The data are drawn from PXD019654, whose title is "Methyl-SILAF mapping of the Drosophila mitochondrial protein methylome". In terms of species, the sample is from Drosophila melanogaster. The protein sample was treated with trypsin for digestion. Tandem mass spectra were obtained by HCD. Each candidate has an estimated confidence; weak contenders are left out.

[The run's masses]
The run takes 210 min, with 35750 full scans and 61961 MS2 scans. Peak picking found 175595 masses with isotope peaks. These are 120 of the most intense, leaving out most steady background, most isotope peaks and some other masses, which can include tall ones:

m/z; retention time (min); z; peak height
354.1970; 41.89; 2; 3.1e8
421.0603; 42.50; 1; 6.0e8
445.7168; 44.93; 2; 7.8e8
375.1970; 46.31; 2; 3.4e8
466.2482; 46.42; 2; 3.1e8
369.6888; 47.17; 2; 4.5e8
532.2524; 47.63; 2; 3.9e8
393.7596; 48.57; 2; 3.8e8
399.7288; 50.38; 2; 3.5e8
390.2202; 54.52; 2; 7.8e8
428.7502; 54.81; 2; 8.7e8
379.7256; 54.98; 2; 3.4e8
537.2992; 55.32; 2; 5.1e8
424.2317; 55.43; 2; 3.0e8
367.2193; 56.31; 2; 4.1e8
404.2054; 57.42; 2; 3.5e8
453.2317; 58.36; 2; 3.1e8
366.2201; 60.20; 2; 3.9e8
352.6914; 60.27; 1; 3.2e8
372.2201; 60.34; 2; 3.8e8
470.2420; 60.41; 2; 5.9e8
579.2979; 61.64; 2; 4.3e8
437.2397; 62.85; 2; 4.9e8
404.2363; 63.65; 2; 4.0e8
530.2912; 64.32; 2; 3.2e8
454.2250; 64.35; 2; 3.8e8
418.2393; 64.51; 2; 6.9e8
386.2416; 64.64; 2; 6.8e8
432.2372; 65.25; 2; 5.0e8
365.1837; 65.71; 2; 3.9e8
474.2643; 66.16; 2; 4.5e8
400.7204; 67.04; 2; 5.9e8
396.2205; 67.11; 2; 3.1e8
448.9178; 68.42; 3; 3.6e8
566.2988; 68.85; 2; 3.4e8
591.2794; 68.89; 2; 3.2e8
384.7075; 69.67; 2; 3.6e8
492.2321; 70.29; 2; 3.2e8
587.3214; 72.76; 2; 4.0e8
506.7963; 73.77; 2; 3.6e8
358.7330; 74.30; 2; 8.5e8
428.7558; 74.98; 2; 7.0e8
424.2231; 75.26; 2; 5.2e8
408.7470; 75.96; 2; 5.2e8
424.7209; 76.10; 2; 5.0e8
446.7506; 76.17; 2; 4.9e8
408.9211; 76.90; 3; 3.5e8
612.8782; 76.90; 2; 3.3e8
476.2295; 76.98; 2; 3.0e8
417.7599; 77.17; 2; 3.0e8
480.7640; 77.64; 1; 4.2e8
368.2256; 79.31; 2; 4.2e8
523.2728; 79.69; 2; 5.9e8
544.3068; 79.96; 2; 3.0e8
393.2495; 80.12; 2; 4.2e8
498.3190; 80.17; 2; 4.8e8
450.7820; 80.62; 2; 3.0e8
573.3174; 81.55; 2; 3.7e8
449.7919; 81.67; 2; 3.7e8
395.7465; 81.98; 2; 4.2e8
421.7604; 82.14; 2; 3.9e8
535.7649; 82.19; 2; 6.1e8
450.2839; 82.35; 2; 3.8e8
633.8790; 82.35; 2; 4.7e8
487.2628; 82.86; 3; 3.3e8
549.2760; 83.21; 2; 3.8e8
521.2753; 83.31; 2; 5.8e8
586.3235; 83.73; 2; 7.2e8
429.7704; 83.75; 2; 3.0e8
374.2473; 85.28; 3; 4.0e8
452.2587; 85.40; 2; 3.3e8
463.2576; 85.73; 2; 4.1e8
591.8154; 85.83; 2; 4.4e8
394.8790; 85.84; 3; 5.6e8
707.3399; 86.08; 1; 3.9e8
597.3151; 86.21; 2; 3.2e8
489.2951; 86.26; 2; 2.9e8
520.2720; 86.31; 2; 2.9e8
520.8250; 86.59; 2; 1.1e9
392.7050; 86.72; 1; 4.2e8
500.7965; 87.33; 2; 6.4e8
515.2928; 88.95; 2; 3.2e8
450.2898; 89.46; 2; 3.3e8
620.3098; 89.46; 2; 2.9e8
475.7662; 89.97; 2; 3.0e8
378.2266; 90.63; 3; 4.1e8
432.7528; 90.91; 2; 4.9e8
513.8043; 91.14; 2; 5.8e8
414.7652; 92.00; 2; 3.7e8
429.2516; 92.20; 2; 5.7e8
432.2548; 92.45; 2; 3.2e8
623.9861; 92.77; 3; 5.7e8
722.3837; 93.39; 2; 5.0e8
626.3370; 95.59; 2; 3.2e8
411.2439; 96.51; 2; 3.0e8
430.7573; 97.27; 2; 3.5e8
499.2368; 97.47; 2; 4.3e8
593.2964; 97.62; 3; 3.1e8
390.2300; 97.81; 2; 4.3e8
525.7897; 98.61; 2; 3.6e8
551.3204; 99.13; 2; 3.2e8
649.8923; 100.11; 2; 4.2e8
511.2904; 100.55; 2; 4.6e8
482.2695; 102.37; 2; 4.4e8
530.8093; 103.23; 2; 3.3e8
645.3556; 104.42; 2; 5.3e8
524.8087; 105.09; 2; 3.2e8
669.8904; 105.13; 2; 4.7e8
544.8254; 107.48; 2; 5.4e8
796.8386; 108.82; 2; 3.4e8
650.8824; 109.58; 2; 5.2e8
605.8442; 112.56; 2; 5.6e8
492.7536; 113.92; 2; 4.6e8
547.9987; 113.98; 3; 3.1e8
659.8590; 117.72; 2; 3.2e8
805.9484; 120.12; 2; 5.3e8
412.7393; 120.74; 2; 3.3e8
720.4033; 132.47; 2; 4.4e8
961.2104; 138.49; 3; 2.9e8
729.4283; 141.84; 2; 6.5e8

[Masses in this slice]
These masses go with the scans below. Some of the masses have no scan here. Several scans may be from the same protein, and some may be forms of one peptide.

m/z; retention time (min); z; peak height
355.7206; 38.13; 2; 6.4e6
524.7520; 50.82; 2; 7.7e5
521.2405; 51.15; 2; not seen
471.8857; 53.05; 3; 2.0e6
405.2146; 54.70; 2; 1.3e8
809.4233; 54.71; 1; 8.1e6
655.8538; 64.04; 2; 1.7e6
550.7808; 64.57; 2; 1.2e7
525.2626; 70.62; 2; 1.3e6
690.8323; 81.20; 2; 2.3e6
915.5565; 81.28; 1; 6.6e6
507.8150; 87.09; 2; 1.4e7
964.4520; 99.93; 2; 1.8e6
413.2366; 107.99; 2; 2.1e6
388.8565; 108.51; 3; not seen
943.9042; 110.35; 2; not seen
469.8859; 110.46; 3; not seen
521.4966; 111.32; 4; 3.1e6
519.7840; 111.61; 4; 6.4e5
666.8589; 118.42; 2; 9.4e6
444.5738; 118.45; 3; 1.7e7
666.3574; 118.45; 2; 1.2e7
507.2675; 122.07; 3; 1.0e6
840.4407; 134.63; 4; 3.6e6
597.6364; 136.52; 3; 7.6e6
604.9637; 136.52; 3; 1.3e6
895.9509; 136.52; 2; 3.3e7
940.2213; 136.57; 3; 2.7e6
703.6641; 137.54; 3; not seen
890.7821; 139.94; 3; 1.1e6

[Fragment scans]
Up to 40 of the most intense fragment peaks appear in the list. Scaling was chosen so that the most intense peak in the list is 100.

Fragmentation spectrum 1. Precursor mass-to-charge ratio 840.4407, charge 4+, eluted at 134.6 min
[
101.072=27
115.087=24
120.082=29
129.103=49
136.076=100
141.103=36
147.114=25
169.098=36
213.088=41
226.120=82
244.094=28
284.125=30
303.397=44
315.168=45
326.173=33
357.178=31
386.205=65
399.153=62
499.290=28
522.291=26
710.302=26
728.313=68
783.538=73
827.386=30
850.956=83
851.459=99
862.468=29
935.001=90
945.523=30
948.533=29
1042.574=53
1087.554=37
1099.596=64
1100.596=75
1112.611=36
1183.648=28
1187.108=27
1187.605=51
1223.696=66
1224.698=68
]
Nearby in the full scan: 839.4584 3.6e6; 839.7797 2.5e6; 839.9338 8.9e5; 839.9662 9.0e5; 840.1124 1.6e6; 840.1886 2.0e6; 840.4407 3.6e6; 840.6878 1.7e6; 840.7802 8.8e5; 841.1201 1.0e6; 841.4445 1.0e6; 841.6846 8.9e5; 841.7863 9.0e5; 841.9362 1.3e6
Ions assigned: 147.114 -> y1 +K, 948.533 -> y17^2+, 1187.605 -> y21^2+, 129.103 -> y1-H2O, 136.076 -> Y immonium
Top hit: LTVNTPEVETYVDAEIRPGVVC(cam)SEPLDILK picked at isotope +2
How sure: 10%
Close rivals: LTVN(deam)TPEVETYVDAEIRPGVVC(cam)SEPLDILK picked at isotope +1 (confidence 10%); PAESLERTM(ox)QQQTQRVAQWLGLKPQYQK (confidence 5%)
From: Gag protein (gag, O01350), if the peptide is right

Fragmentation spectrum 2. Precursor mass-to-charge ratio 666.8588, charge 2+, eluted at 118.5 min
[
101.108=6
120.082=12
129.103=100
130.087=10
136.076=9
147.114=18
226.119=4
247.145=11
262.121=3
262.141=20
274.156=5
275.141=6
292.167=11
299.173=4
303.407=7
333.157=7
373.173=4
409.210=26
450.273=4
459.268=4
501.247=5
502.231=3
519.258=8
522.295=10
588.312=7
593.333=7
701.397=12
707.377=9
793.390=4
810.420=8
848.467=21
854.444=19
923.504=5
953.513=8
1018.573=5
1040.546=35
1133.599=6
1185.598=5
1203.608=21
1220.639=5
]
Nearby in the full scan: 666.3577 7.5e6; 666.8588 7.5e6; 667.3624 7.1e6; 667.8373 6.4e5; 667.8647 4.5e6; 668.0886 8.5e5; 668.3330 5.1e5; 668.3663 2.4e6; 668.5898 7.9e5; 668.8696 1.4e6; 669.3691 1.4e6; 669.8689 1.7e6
Ions assigned: 147.114 -> y1 +K, 262.141 -> y2 +D, 409.210 -> y3 +F, 522.295 -> y4 +I, 593.333 -> y5 +A, 707.377 -> y6 +N, 854.444 -> y7 +F, 953.513 -> y8 +V, 1040.546 -> y9 +S, 1203.608 -> y10 +Y, 292.167 -> b2 +KY, 810.420 -> b7, 923.504 -> b8 +I, 1185.598 -> b10 +FD, 129.103 -> y1-H2O, 130.087 -> y1-NH3, 274.156 -> b2-H2O, 275.141 -> b2-NH3, 793.390 -> b7-NH3, 101.108 -> a1, 247.145 -> VF internal, 262.121 -> FN internal, 299.173 -> NAI internal, 333.157 -> FNA internal, 120.082 -> F immonium, 136.076 -> Y immonium
Top hit: KYSVFNAIFDK picked at isotope +1
How sure: 99%
From: NADH dehydrogenase [ubiquinone] 1 alpha subcomplex subunit 10, mitochondrial (ND-42, P91929)

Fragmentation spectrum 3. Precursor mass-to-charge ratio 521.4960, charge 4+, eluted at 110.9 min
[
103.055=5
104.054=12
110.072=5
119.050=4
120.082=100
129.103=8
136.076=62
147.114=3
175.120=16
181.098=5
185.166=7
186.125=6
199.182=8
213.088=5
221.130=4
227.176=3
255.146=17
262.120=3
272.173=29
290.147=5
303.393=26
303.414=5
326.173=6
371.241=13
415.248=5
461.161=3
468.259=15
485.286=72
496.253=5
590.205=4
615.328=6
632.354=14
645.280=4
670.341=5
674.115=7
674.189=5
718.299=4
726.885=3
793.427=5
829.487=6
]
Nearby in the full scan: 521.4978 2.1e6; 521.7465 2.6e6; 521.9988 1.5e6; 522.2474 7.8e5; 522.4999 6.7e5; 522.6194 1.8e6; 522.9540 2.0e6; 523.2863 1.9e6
Ions assigned: 175.120 -> y1 +R, 272.173 -> y2 +P, 371.241 -> y3 +V, 186.125 -> y3^2+, 485.286 -> y4 +N, 632.354 -> y5 +F, 461.161 -> b3 +YC(cam)H, 590.205 -> b4 +E, 718.299 -> b5 +K, 255.146 -> y2-NH3, 468.259 -> y4-NH3, 615.328 -> y5-NH3, 213.088 -> PD internal, 262.120 -> FN internal, 326.173 -> PDL internal, 104.054 -> M immonium, 110.072 -> H immonium, 120.082 -> F immonium, 136.076 -> Y immonium
Top hit: YC(cam)HEKPDLMNYFNVPR
How sure: 99%
From: NADH dehydrogenase [ubiquinone] 1 alpha subcomplex subunit 10, mitochondrial (ND-42, P91929)

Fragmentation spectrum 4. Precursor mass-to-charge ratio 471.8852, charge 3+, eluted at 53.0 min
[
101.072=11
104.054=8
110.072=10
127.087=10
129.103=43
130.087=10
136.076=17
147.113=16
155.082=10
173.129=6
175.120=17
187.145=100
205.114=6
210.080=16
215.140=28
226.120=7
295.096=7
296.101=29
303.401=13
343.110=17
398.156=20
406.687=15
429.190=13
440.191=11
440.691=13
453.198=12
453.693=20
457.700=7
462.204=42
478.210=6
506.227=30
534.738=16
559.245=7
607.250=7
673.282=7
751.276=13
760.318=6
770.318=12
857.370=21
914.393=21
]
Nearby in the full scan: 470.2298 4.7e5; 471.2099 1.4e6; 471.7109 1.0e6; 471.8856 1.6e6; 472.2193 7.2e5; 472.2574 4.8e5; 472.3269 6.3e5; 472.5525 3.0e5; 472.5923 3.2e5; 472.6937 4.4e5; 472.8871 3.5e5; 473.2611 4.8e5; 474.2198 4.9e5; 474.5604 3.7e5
Ions assigned: 175.120 -> y1 +R, 559.245 -> y4 +C(cam)SH, 673.282 -> y5 +N, 760.318 -> y6 +S, 857.370 -> y7 +P, 429.190 -> y7^2+, 914.393 -> y8 +G, 457.700 -> y8^2+, 506.227 -> y9^2+ +P, 534.738 -> y10^2+ +G, 215.140 -> b2 +TL, 187.145 -> a2, 127.087 -> GP-CO internal, 155.082 -> GP internal, 104.054 -> M immonium, 110.072 -> H immonium
Top hit: TLMGPGPSNC(cam)SHR
How sure: 99%
From: Alanine--glyoxylate aminotransferase (Agxt, Q9W3Z3)

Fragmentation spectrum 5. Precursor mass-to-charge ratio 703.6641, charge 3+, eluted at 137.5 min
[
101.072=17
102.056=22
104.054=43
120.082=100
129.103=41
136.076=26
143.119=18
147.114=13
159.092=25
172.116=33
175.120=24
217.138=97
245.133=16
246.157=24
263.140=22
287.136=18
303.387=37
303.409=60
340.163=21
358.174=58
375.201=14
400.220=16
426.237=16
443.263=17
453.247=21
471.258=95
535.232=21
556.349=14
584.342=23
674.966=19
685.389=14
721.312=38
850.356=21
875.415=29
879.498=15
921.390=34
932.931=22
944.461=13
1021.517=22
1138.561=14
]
Ions assigned: 175.120 -> y1 +R, 246.157 -> y2 +A, 375.201 -> y3 +E, 535.232 -> y4 +C(cam), 721.312 -> y5 +W, 850.356 -> y6 +E, 921.390 -> y7 +A, 875.415 -> y13^2+, 932.931 -> y14^2+ +D, 245.133 -> b2 +ML, 358.174 -> y3-NH3, 217.138 -> a2, 102.056 -> E immonium, 104.054 -> M immonium, 120.082 -> F immonium, 159.092 -> W immonium
Top hit: MLDWRFPLEAEWC(cam)EAR
How sure: 99%
From: NADH dehydrogenase [ubiquinone] 1 alpha subcomplex subunit 10, mitochondrial (ND-42, P91929)

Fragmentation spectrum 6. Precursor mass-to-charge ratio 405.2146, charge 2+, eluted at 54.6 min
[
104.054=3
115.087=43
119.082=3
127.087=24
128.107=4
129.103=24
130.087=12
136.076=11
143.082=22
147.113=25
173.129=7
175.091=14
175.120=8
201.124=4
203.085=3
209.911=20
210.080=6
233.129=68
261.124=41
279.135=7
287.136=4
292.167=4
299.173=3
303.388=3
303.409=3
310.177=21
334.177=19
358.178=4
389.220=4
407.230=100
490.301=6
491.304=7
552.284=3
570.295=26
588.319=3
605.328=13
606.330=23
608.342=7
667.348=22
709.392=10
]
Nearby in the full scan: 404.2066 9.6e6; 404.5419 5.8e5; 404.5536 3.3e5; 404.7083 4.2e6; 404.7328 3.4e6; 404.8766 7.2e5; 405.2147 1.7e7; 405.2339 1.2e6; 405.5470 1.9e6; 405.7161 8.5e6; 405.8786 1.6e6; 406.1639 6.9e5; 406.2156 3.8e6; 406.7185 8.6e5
Ions assigned: 147.113 -> y1 +K, 310.177 -> y2 +Y, 407.230 -> y3 +P, 570.295 -> y4 +Y, 667.348 -> y5 +P, 334.177 -> y5^2+, 143.082 -> b2 +AA, 129.103 -> y1-H2O, 130.087 -> y1-NH3, 292.167 -> y2-H2O, 389.220 -> y3-H2O, 552.284 -> y4-H2O, 115.087 -> a2, 233.129 -> PY-CO internal, 261.124 -> PY internal, 358.178 -> PYP internal, 136.076 -> Y immonium
Top hit: AAPYPYK
How sure: 99%
From: NADH dehydrogenase [ubiquinone] 1 alpha subcomplex subunit 10, mitochondrial (ND-42, P91929)

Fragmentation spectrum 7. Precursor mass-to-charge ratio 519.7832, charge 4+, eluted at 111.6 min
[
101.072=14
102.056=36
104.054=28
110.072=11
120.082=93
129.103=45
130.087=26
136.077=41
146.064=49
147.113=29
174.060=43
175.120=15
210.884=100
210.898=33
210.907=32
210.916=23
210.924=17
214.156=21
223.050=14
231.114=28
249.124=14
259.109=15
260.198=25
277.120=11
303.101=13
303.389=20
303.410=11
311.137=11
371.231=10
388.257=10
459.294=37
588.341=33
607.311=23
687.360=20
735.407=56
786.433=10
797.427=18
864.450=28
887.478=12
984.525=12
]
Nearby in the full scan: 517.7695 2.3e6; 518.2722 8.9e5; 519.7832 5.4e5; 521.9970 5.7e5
Ions assigned: 175.120 -> y1 +R, 687.360 -> y5, 786.433 -> y6 +V, 887.478 -> y7 +T, 984.525 -> y8 +P, 607.311 -> b5, 864.450 -> b8 +ISG, 102.056 -> E immonium, 110.072 -> H immonium, 120.082 -> F immonium, 136.077 -> Y immonium
Top hit: KYSVEISGGLGPTVEHVFR picked at isotope +1
How sure: 90%
From: Alanine--glyoxylate aminotransferase (Agxt, Q9W3Z3)

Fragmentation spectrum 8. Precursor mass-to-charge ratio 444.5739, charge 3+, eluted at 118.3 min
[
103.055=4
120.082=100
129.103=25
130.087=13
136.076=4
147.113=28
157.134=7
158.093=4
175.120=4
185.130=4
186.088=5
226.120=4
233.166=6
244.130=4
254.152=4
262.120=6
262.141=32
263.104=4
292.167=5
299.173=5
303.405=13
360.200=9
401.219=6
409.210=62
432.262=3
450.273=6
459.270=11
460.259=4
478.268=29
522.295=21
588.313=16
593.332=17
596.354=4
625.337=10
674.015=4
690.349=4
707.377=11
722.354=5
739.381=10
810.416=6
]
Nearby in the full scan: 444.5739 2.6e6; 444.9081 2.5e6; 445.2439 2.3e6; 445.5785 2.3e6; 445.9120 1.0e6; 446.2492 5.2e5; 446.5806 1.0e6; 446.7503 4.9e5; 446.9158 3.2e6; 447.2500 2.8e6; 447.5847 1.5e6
Ions assigned: 147.113 -> y1 +K, 262.141 -> y2 +D, 409.210 -> y3 +F, 522.295 -> y4 +I, 593.332 -> y5 +A, 707.377 -> y6 +N, 292.167 -> b2 +KY, 478.268 -> b4 +SV, 625.337 -> b5 +F, 739.381 -> b6 +N, 810.416 -> b7 +A, 129.103 -> y1-H2O, 130.087 -> y1-NH3, 244.130 -> y2-H2O, 690.349 -> y6-NH3, 460.259 -> b4-H2O, 722.354 -> b6-NH3, 450.273 -> a4, 157.134 -> AI-CO internal, 158.093 -> NA-CO internal, 185.130 -> AI internal, 186.088 -> NA internal, 262.120 -> FN internal, 263.104 -> FD internal, 299.173 -> NAI internal, 120.082 -> F immonium, 136.076 -> Y immonium
Top hit: KYSVFNAIFDK
How sure: 99%
From: NADH dehydrogenase [ubiquinone] 1 alpha subcomplex subunit 10, mitochondrial (ND-42, P91929)

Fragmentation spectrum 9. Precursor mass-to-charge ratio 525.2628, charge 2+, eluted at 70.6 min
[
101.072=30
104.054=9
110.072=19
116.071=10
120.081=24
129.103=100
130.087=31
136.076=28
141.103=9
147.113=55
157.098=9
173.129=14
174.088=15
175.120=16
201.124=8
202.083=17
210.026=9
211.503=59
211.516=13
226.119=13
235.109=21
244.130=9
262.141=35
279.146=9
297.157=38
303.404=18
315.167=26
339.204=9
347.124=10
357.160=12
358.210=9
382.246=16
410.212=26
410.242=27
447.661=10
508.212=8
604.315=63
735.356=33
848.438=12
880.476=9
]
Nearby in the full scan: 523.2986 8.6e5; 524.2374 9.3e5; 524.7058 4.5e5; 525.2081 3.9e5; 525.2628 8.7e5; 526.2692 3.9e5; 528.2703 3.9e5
Ions assigned: 147.113 -> y1 +K, 604.315 -> y5, 735.356 -> y6 +M, 848.438 -> y7 +I, 202.083 -> b2 +NS, 315.167 -> b3 +I, 129.103 -> y1-H2O, 130.087 -> y1-NH3, 358.210 -> y3-H2O, 297.157 -> b3-H2O, 174.088 -> a2, 357.160 -> PMQ internal, 101.072 -> Q immonium, 104.054 -> M immonium
Top hit: NSIMPMQTK
How sure: 99%
From: Gag protein (gag, O01350)

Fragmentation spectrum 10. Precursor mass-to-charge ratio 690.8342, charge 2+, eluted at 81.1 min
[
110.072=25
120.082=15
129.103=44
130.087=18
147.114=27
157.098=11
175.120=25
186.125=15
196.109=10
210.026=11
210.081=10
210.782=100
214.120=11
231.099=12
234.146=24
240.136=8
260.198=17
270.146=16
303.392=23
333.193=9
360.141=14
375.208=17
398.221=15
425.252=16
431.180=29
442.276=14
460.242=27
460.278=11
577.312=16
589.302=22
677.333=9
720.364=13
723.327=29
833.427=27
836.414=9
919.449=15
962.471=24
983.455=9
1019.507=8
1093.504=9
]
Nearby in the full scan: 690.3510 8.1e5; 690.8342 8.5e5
Ions assigned: 147.114 -> y1 +K, 260.198 -> y2 +L, 677.333 -> y5 +C(cam)EQ, 833.427 -> y7 +GV, 962.471 -> y8 +E, 1093.504 -> y9 +M, 129.103 -> y1-H2O, 130.087 -> y1-NH3, 270.146 -> b3-H2O
Top hit: VSTMEGVC(cam)EQLK
How sure: 99%
From: GH17475p (Dmel\CG7778, Q9VLN8)

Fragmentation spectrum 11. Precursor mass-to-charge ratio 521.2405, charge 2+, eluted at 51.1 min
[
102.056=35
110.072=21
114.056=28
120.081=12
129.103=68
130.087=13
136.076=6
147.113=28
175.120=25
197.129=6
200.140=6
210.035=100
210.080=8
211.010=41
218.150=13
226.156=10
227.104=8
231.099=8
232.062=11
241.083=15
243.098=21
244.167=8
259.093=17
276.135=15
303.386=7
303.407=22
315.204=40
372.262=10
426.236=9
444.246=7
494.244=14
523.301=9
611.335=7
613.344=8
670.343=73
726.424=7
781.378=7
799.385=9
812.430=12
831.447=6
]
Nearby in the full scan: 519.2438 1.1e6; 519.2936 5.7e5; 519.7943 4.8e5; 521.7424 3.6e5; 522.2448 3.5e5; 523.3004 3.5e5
Ions assigned: 147.113 -> y1 +K, 218.150 -> y2 +A, 315.204 -> y3 +P, 444.246 -> y4 +E, 670.343 -> y6 +PE, 799.385 -> y7 +E, 114.056 -> b1 +(ac)-A, 243.098 -> b2 +E, 129.103 -> y1-H2O, 130.087 -> y1-NH3, 200.140 -> y2-H2O, 426.236 -> y4-H2O, 781.378 -> y7-H2O, 102.056 -> E immonium
Top hit: (ac)-AEEPEEPAK
How sure: 99%
From: Cytochrome c oxidase assembly protein COX20, mitochondrial (l(3)87Df, Q9VG00)

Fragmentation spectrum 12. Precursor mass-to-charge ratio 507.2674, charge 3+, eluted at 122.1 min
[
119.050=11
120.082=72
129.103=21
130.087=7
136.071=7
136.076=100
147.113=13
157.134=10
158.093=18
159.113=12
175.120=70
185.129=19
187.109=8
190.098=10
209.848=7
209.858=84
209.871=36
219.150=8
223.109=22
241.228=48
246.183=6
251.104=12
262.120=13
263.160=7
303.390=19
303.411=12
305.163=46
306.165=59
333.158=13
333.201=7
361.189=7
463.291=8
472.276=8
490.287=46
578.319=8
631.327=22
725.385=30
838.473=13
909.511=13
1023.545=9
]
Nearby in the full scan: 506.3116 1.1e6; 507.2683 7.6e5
Ions assigned: 147.113 -> y1 +K, 463.291 -> y4 +KTS, 578.319 -> y5 +D, 725.385 -> y6 +F, 838.473 -> y7 +I, 909.511 -> y8 +A, 1023.545 -> y9 +N, 251.104 -> b2 +YS, 129.103 -> y1-H2O, 130.087 -> y1-NH3, 223.109 -> a2, 333.158 -> FNA internal, 361.189 -> VFN internal, 120.082 -> F immonium, 136.076 -> Y immonium
Top hit: YSVFNAIFDKTSK
How sure: 99%
From: NADH dehydrogenase [ubiquinone] 1 alpha subcomplex subunit 10, mitochondrial (ND-42, P91929)

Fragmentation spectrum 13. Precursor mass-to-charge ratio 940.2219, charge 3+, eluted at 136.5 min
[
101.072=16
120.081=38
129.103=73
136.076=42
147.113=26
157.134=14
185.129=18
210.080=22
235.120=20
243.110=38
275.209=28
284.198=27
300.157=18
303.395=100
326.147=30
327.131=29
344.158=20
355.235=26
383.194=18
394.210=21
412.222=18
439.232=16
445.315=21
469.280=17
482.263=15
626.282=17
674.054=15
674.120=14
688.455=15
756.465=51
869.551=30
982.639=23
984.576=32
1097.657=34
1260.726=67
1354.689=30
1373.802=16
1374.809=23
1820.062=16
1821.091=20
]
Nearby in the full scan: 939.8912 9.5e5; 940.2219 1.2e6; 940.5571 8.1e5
Ions assigned: 147.113 -> y1 +K, 275.209 -> y2 +K, 445.315 -> y4 +AV, 756.465 -> y7 +PVD, 869.551 -> y8 +L, 984.576 -> y9 +D, 1097.657 -> y10 +L, 1260.726 -> y11 +Y, 1373.802 -> y12 +I, 1820.062 -> y16, 243.110 -> b2 +QN, 344.158 -> b3 +T, 129.103 -> y1-H2O, 326.147 -> b3-H2O, 327.131 -> b3-NH3, 439.232 -> b4-H2O, 626.282 -> b6-NH3, 101.072 -> a1, 235.120 -> PH internal, 300.157 -> IGE internal, 383.194 -> PVDA internal, 482.263 -> PVDAV internal, 136.076 -> Y immonium, 1374.809 -> y12 isotope
Top hit: QNTIGELLKPHLVIYLDLPVDAVKK picked at isotope +2
How sure: 99%
From: NADH dehydrogenase [ubiquinone] 1 alpha subcomplex subunit 10, mitochondrial (ND-42, P91929)

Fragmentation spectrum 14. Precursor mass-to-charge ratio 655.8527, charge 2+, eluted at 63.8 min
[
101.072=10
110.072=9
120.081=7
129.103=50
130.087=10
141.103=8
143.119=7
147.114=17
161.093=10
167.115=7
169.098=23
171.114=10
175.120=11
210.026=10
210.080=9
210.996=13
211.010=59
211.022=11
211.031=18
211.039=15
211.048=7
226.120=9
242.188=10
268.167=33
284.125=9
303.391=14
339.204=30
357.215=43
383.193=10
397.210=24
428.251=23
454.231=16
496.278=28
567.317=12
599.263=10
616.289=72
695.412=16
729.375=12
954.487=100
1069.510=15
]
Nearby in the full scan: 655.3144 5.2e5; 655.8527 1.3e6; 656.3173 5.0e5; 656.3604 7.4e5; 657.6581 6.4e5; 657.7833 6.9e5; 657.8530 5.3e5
Ions assigned: 175.120 -> y1 +R, 616.289 -> y5, 729.375 -> y6 +L, 954.487 -> y8 +PQ, 1069.510 -> y9 +D, 242.188 -> b2 +KL, 357.215 -> b3 +D, 695.412 -> b6 +PQL, 599.263 -> y5-NH3, 339.204 -> b3-H2O, 454.231 -> LDPQ internal, 101.072 -> Q immonium
Top hit: KLDPQLPPSC(cam)R
How sure: 99%
From: NADH dehydrogenase [ubiquinone] 1 alpha subcomplex subunit 10, mitochondrial (ND-42, P91929)

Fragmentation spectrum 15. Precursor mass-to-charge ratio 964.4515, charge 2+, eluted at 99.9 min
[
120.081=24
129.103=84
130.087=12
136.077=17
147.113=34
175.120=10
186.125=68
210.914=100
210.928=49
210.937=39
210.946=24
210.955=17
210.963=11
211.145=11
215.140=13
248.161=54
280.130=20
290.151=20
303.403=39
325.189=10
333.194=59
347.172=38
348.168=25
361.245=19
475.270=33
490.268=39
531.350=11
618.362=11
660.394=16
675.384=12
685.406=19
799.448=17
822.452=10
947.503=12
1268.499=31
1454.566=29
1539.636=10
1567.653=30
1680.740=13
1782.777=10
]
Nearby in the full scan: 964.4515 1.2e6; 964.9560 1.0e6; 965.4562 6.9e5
Ions assigned: 147.113 -> y1 +K, 248.161 -> y2 +T, 361.245 -> y3 +L, 531.350 -> y5 +GL, 660.394 -> y6 +E, 348.168 -> b2 +(fo)-YR, 1268.499 -> b11, 1454.566 -> b13 +EG, 1567.653 -> b14 +L, 1680.740 -> b15 +L, 129.103 -> y1-H2O, 130.087 -> y1-NH3, 136.077 -> Y immonium
Top hit: (fo)-YRPGYNADMGDEGLLTK
How sure: 30%
From: NADH dehydrogenase [ubiquinone] 1 alpha subcomplex subunit 10, mitochondrial (ND-42, P91929), if the peptide is right

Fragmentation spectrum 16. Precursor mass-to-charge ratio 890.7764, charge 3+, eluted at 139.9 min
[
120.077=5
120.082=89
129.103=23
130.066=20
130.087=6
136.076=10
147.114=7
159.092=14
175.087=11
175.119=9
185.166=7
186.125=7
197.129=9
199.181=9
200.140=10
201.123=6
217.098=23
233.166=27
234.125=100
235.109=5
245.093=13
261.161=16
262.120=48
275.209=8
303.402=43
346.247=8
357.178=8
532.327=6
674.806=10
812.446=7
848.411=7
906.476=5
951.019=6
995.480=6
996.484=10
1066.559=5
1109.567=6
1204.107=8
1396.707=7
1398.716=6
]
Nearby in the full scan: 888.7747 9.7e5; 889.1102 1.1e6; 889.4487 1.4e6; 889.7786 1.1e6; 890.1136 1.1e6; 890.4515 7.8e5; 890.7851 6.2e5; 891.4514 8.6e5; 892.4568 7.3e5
Ions assigned: none made
Top hit: no confident match

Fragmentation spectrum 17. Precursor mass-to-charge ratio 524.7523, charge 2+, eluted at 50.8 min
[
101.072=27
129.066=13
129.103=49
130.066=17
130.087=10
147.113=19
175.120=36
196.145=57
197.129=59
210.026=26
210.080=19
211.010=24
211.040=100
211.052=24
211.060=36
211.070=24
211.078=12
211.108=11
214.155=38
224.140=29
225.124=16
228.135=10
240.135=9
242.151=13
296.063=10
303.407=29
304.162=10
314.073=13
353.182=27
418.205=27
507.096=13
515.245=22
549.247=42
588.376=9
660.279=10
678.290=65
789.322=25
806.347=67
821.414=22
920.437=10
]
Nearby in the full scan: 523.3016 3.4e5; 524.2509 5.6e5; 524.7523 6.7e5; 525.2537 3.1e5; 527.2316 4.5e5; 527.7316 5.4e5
Ions assigned: 175.120 -> y1 +R, 304.162 -> y2 +E, 418.205 -> y3 +N, 549.247 -> y4 +M, 678.290 -> y5 +E, 806.347 -> y6 +Q, 242.151 -> b2 +QL, 660.279 -> y5-H2O, 789.322 -> y6-NH3, 224.140 -> b2-H2O, 225.124 -> b2-NH3, 353.182 -> b3-NH3, 101.072 -> a1, 214.155 -> a2, 515.245 -> p-H2O^2+
Top hit: QLQEMNER picked at isotope +1
How sure: 99%
From: Gag protein (gag, O01350)

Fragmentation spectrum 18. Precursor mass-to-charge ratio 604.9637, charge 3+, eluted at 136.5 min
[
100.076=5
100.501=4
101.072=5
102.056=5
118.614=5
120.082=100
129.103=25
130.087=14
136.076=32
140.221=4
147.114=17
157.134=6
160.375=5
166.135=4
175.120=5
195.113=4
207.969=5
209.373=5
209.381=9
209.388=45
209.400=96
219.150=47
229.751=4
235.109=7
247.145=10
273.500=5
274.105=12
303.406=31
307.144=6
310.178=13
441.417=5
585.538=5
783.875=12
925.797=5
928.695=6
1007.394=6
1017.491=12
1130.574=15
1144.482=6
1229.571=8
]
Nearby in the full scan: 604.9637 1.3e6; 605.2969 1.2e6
Ions assigned: 147.114 -> y1 +K, 310.178 -> y2 +Y, 1017.491 -> y8, 1130.574 -> y9 +L, 783.875 -> y13^2+, 247.145 -> b2 +VF, 129.103 -> y1-H2O, 130.087 -> y1-NH3, 219.150 -> a2, 235.109 -> FS internal, 274.105 -> SDA internal, 101.072 -> Q immonium, 102.056 -> E immonium, 120.082 -> F immonium, 136.076 -> Y immonium
Top hit: VFSDAYLSDLEQLYK + a sodium ion in place of a proton (+21.982 Da) (site open)
How sure: 40%
From: NADH dehydrogenase [ubiquinone] 1 alpha subcomplex subunit 10, mitochondrial (ND-42, P91929), if the peptide is right

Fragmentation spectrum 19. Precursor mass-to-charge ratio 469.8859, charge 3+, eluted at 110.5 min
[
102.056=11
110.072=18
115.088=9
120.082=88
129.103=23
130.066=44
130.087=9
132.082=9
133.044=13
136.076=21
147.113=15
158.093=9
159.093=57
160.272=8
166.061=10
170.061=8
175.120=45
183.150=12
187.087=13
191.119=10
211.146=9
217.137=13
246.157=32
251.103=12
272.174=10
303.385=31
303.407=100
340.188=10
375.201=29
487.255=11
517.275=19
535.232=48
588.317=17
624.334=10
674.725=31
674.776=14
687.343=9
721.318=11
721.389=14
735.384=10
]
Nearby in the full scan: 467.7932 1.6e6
Compared with scan 5, this peptide measures about 701.33 Da lighter. Recurring here: that scan's y1, y2, y3, y4 and y5.
Ions assigned: 175.120 -> y1 +R, 246.157 -> y2 +A, 375.201 -> y3 +E, 535.232 -> y4 +C(cam), 721.318 -> y5 +W, 487.255 -> b4, 687.343 -> b6 +AE, 158.093 -> y1-NH3, 217.137 -> a2, 183.150 -> PL-CO internal, 211.146 -> PL internal, 340.188 -> PLE internal, 102.056 -> E immonium, 120.082 -> F immonium, 133.044 -> C(cam) immonium, 159.093 -> W immonium
Top hit: FPLEAEWC(cam)EAR
How sure: 99%
From: NADH dehydrogenase [ubiquinone] 1 alpha subcomplex subunit 10, mitochondrial (ND-42, P91929)

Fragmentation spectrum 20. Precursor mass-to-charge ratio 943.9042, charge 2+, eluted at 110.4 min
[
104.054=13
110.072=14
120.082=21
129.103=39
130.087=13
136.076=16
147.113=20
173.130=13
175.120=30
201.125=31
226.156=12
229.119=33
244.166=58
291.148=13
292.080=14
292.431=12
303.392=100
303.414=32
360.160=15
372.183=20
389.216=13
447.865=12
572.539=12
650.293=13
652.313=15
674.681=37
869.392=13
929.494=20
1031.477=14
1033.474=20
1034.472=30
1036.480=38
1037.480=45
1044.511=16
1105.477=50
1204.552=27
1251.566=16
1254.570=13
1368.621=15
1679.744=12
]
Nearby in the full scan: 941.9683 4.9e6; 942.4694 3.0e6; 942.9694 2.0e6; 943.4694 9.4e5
Ions assigned: 147.113 -> y1 +K, 244.166 -> y2 +P, 1105.477 -> y9, 1204.552 -> y10 +V, 229.119 -> b2 +DL, 360.160 -> b3 +M, 129.103 -> y1-H2O, 130.087 -> y1-NH3, 226.156 -> y2-H2O, 201.125 -> a2, 104.054 -> M immonium, 136.076 -> Y immonium
Top hit: DLMC(cam)YVC(cam)DNC(cam)AQLPK
How sure: 90%
From: GH17475p (Dmel\CG7778, Q9VLN8)

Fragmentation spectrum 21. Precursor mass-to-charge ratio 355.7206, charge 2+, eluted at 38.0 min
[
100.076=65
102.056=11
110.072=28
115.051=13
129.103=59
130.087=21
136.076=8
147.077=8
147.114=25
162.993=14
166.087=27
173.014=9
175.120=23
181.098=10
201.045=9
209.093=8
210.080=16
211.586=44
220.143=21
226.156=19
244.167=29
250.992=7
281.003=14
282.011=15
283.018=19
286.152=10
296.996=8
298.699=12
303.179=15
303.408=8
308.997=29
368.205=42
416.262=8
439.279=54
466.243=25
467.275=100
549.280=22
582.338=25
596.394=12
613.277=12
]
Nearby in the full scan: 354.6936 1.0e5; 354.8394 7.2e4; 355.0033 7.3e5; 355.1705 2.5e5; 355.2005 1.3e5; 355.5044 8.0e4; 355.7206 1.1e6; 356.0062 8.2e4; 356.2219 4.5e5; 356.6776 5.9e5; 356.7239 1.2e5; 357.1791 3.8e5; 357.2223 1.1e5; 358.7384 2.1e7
Ions assigned: 147.114 -> y1 +K, 244.167 -> y2 +P, 596.394 -> y5 +PRV, 298.699 -> y5^2+, 115.051 -> b2 +GG, 368.205 -> b4 +PR, 467.275 -> b5 +V, 129.103 -> y1-H2O, 130.087 -> y1-NH3, 226.156 -> y2-H2O, 439.279 -> a5
Top hit: GGPRVPK
How sure: 90%
From: NADH dehydrogenase [ubiquinone] 1 alpha subcomplex subunit 10, mitochondrial (ND-42, P91929)

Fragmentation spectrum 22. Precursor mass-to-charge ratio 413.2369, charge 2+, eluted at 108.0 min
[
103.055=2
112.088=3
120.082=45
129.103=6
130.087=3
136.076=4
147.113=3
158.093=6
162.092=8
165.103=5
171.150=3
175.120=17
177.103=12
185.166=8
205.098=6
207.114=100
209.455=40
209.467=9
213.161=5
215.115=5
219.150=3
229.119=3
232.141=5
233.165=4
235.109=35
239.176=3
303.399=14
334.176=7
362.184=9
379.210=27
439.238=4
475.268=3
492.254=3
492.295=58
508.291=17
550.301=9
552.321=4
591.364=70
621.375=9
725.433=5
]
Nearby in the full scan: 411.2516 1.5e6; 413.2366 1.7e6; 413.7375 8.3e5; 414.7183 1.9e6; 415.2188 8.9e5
Ions assigned: 175.120 -> y1 +R, 232.141 -> y2 +G, 379.210 -> y3 +F, 492.295 -> y4 +I, 591.364 -> y5 +V, 235.109 -> b2 +SF, 334.176 -> b3 +V, 158.093 -> y1-NH3, 215.115 -> y2-NH3, 362.184 -> y3-NH3, 475.268 -> y4-NH3, 207.114 -> a2, 177.103 -> FG-CO internal, 185.166 -> VI-CO internal, 205.098 -> FG internal, 213.161 -> VI internal, 112.088 -> R-NH3 immonium, 120.082 -> F immonium
Top hit: SFVIFGR
How sure: 99%
From: Cytochrome c oxidase assembly protein COX20, mitochondrial (l(3)87Df, Q9VG00)

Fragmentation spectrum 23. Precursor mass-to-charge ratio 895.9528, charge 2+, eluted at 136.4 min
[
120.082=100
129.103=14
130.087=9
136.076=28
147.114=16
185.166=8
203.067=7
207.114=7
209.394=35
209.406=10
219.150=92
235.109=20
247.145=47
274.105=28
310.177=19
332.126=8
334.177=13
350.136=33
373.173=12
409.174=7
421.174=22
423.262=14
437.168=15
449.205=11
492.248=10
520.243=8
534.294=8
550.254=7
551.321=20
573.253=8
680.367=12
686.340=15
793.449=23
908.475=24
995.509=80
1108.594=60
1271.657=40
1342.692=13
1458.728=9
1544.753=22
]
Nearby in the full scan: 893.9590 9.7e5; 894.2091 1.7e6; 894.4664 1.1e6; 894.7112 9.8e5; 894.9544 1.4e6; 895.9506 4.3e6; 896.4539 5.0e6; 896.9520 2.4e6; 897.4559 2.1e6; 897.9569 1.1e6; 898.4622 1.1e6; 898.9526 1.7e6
Ions assigned: 147.114 -> y1 +K, 310.177 -> y2 +Y, 423.262 -> y3 +L, 551.321 -> y4 +Q, 680.367 -> y5 +E, 793.449 -> y6 +L, 908.475 -> y7 +D, 995.509 -> y8 +S, 1108.594 -> y9 +L, 1271.657 -> y10 +Y, 1342.692 -> y11 +A, 1544.753 -> y13 +SD, 247.145 -> b2 +VF, 334.177 -> b3 +S, 449.205 -> b4 +D, 520.243 -> b5 +A, 129.103 -> y1-H2O, 130.087 -> y1-NH3, 534.294 -> y4-NH3, 219.150 -> a2, 492.248 -> a5, 203.067 -> SD internal, 207.114 -> FS-CO internal, 235.109 -> FS internal, 274.105 -> SDA internal, 332.126 -> FSD-H2O internal, 350.136 -> FSD internal, 421.174 -> FSDA internal, 437.168 -> SDAY internal, 120.082 -> F immonium, 136.076 -> Y immonium
Top hit: VFSDAYLSDLEQLYK
How sure: 99%
From: NADH dehydrogenase [ubiquinone] 1 alpha subcomplex subunit 10, mitochondrial (ND-42, P91929)

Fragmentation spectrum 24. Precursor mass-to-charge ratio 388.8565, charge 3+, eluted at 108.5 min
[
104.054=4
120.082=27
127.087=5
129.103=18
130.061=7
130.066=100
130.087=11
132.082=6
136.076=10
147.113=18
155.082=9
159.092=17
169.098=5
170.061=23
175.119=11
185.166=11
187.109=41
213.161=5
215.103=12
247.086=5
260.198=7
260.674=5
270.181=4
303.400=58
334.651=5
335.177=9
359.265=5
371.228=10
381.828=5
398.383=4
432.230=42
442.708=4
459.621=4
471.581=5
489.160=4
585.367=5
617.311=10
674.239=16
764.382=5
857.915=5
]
Ions assigned: 147.113 -> y1 +K, 335.177 -> y3 +GM, 432.230 -> y4 +P, 617.311 -> y6 +NA, 764.382 -> y7 +F, 215.103 -> b2 +DV, 129.103 -> y1-H2O, 130.087 -> y1-NH3, 187.109 -> a2, 104.054 -> M immonium, 120.082 -> F immonium, 159.092 -> W immonium
Top hit: DVWFNAPGMK
How sure: 99%
From: NADH dehydrogenase [ubiquinone] 1 alpha subcomplex subunit 10, mitochondrial (ND-42, P91929)

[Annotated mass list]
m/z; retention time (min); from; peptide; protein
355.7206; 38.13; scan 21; GGPRVPK; ND-42
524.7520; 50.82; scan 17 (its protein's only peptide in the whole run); QLQEMNER picked at isotope +1; gag (rests on one peptide)
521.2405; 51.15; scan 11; (ac)-AEEPEEPAK; l(3)87Df
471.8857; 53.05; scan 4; TLMGPGPSNC(cam)SHR; Agxt
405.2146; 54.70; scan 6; AAPYPYK; ND-42
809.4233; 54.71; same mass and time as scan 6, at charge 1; AAPYPYK; ND-42
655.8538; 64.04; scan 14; KLDPQLPPSC(cam)R; ND-42
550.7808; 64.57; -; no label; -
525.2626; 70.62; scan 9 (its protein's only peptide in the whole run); NSIMPMQTK; gag (rests on one peptide)
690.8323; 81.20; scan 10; VSTMEGVC(cam)EQLK; GH17475p (Q9VLN8)
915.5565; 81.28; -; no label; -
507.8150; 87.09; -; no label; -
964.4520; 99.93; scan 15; (fo)-YRPGYNADMGDEGLLTK (only a guess); ND-42, if the peptide is right
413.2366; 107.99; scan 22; SFVIFGR; l(3)87Df
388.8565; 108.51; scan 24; DVWFNAPGMK; ND-42
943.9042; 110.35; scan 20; DLMC(cam)YVC(cam)DNC(cam)AQLPK; GH17475p (Q9VLN8)
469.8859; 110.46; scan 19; FPLEAEWC(cam)EAR; ND-42
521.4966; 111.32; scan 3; YC(cam)HEKPDLMNYFNVPR; ND-42
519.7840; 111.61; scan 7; KYSVEISGGLGPTVEHVFR picked at isotope +1; Agxt
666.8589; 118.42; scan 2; KYSVFNAIFDK picked at isotope +1; ND-42
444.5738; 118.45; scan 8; KYSVFNAIFDK; ND-42
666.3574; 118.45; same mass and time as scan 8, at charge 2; KYSVFNAIFDK; ND-42
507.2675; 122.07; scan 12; YSVFNAIFDKTSK; ND-42
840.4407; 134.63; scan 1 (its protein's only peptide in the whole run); LTVNTPEVETYVDAEIRPGVVC(cam)SEPLDILK picked at isotope +2 (only a guess); gag, if the peptide is right (rests on one peptide)
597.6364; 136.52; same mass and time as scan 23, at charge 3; VFSDAYLSDLEQLYK; ND-42
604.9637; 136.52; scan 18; VFSDAYLSDLEQLYK with a sodium ion in place of a proton (+21.982 Da) (unlocalised) (only a guess); ND-42, if the peptide is right
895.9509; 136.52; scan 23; VFSDAYLSDLEQLYK; ND-42
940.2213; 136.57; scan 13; QNTIGELLKPHLVIYLDLPVDAVKK picked at isotope +2; ND-42
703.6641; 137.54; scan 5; MLDWRFPLEAEWC(cam)EAR; ND-42
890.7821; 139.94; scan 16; no label; -

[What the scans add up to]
- Scans 2, 3, 5, 6, 8, 12, 13, 14, 19, 21, 23 and 24: 11 peptides of NADH dehydrogenase [ubiquinone] 1 alpha subcomplex subunit 10, mitochondrial (ND-42, P91929). These scans cover residues 47-60, 63-76, 130-140, 220-244, 259-273, 321-336, 339-354 and 372-381 of its 407 residues. Scans 15 and 18 may belong here too.
- Scans 4 and 7: 2 peptides of Alanine--glyoxylate aminotransferase (Agxt, Q9W3Z3). These scans cover residues 19-31 and 338-356 of its 394 residues.
- Scans 9 and 17: 2 peptides of Gag protein (gag, O01350). These scans cover residues 77-84 and 320-328 of its 497 residues. Scan 1 may belong here too.
- Scans 10 and 20: 2 peptides of GH17475p (Dmel\CG7778, Q9VLN8). These scans cover residues 25-39 and 213-224 of its 269 residues.
- Scans 11 and 22: 2 peptides of Cytochrome c oxidase assembly protein COX20, mitochondrial (l(3)87Df, Q9VG00). These scans cover residues 2-17 of its 110 residues.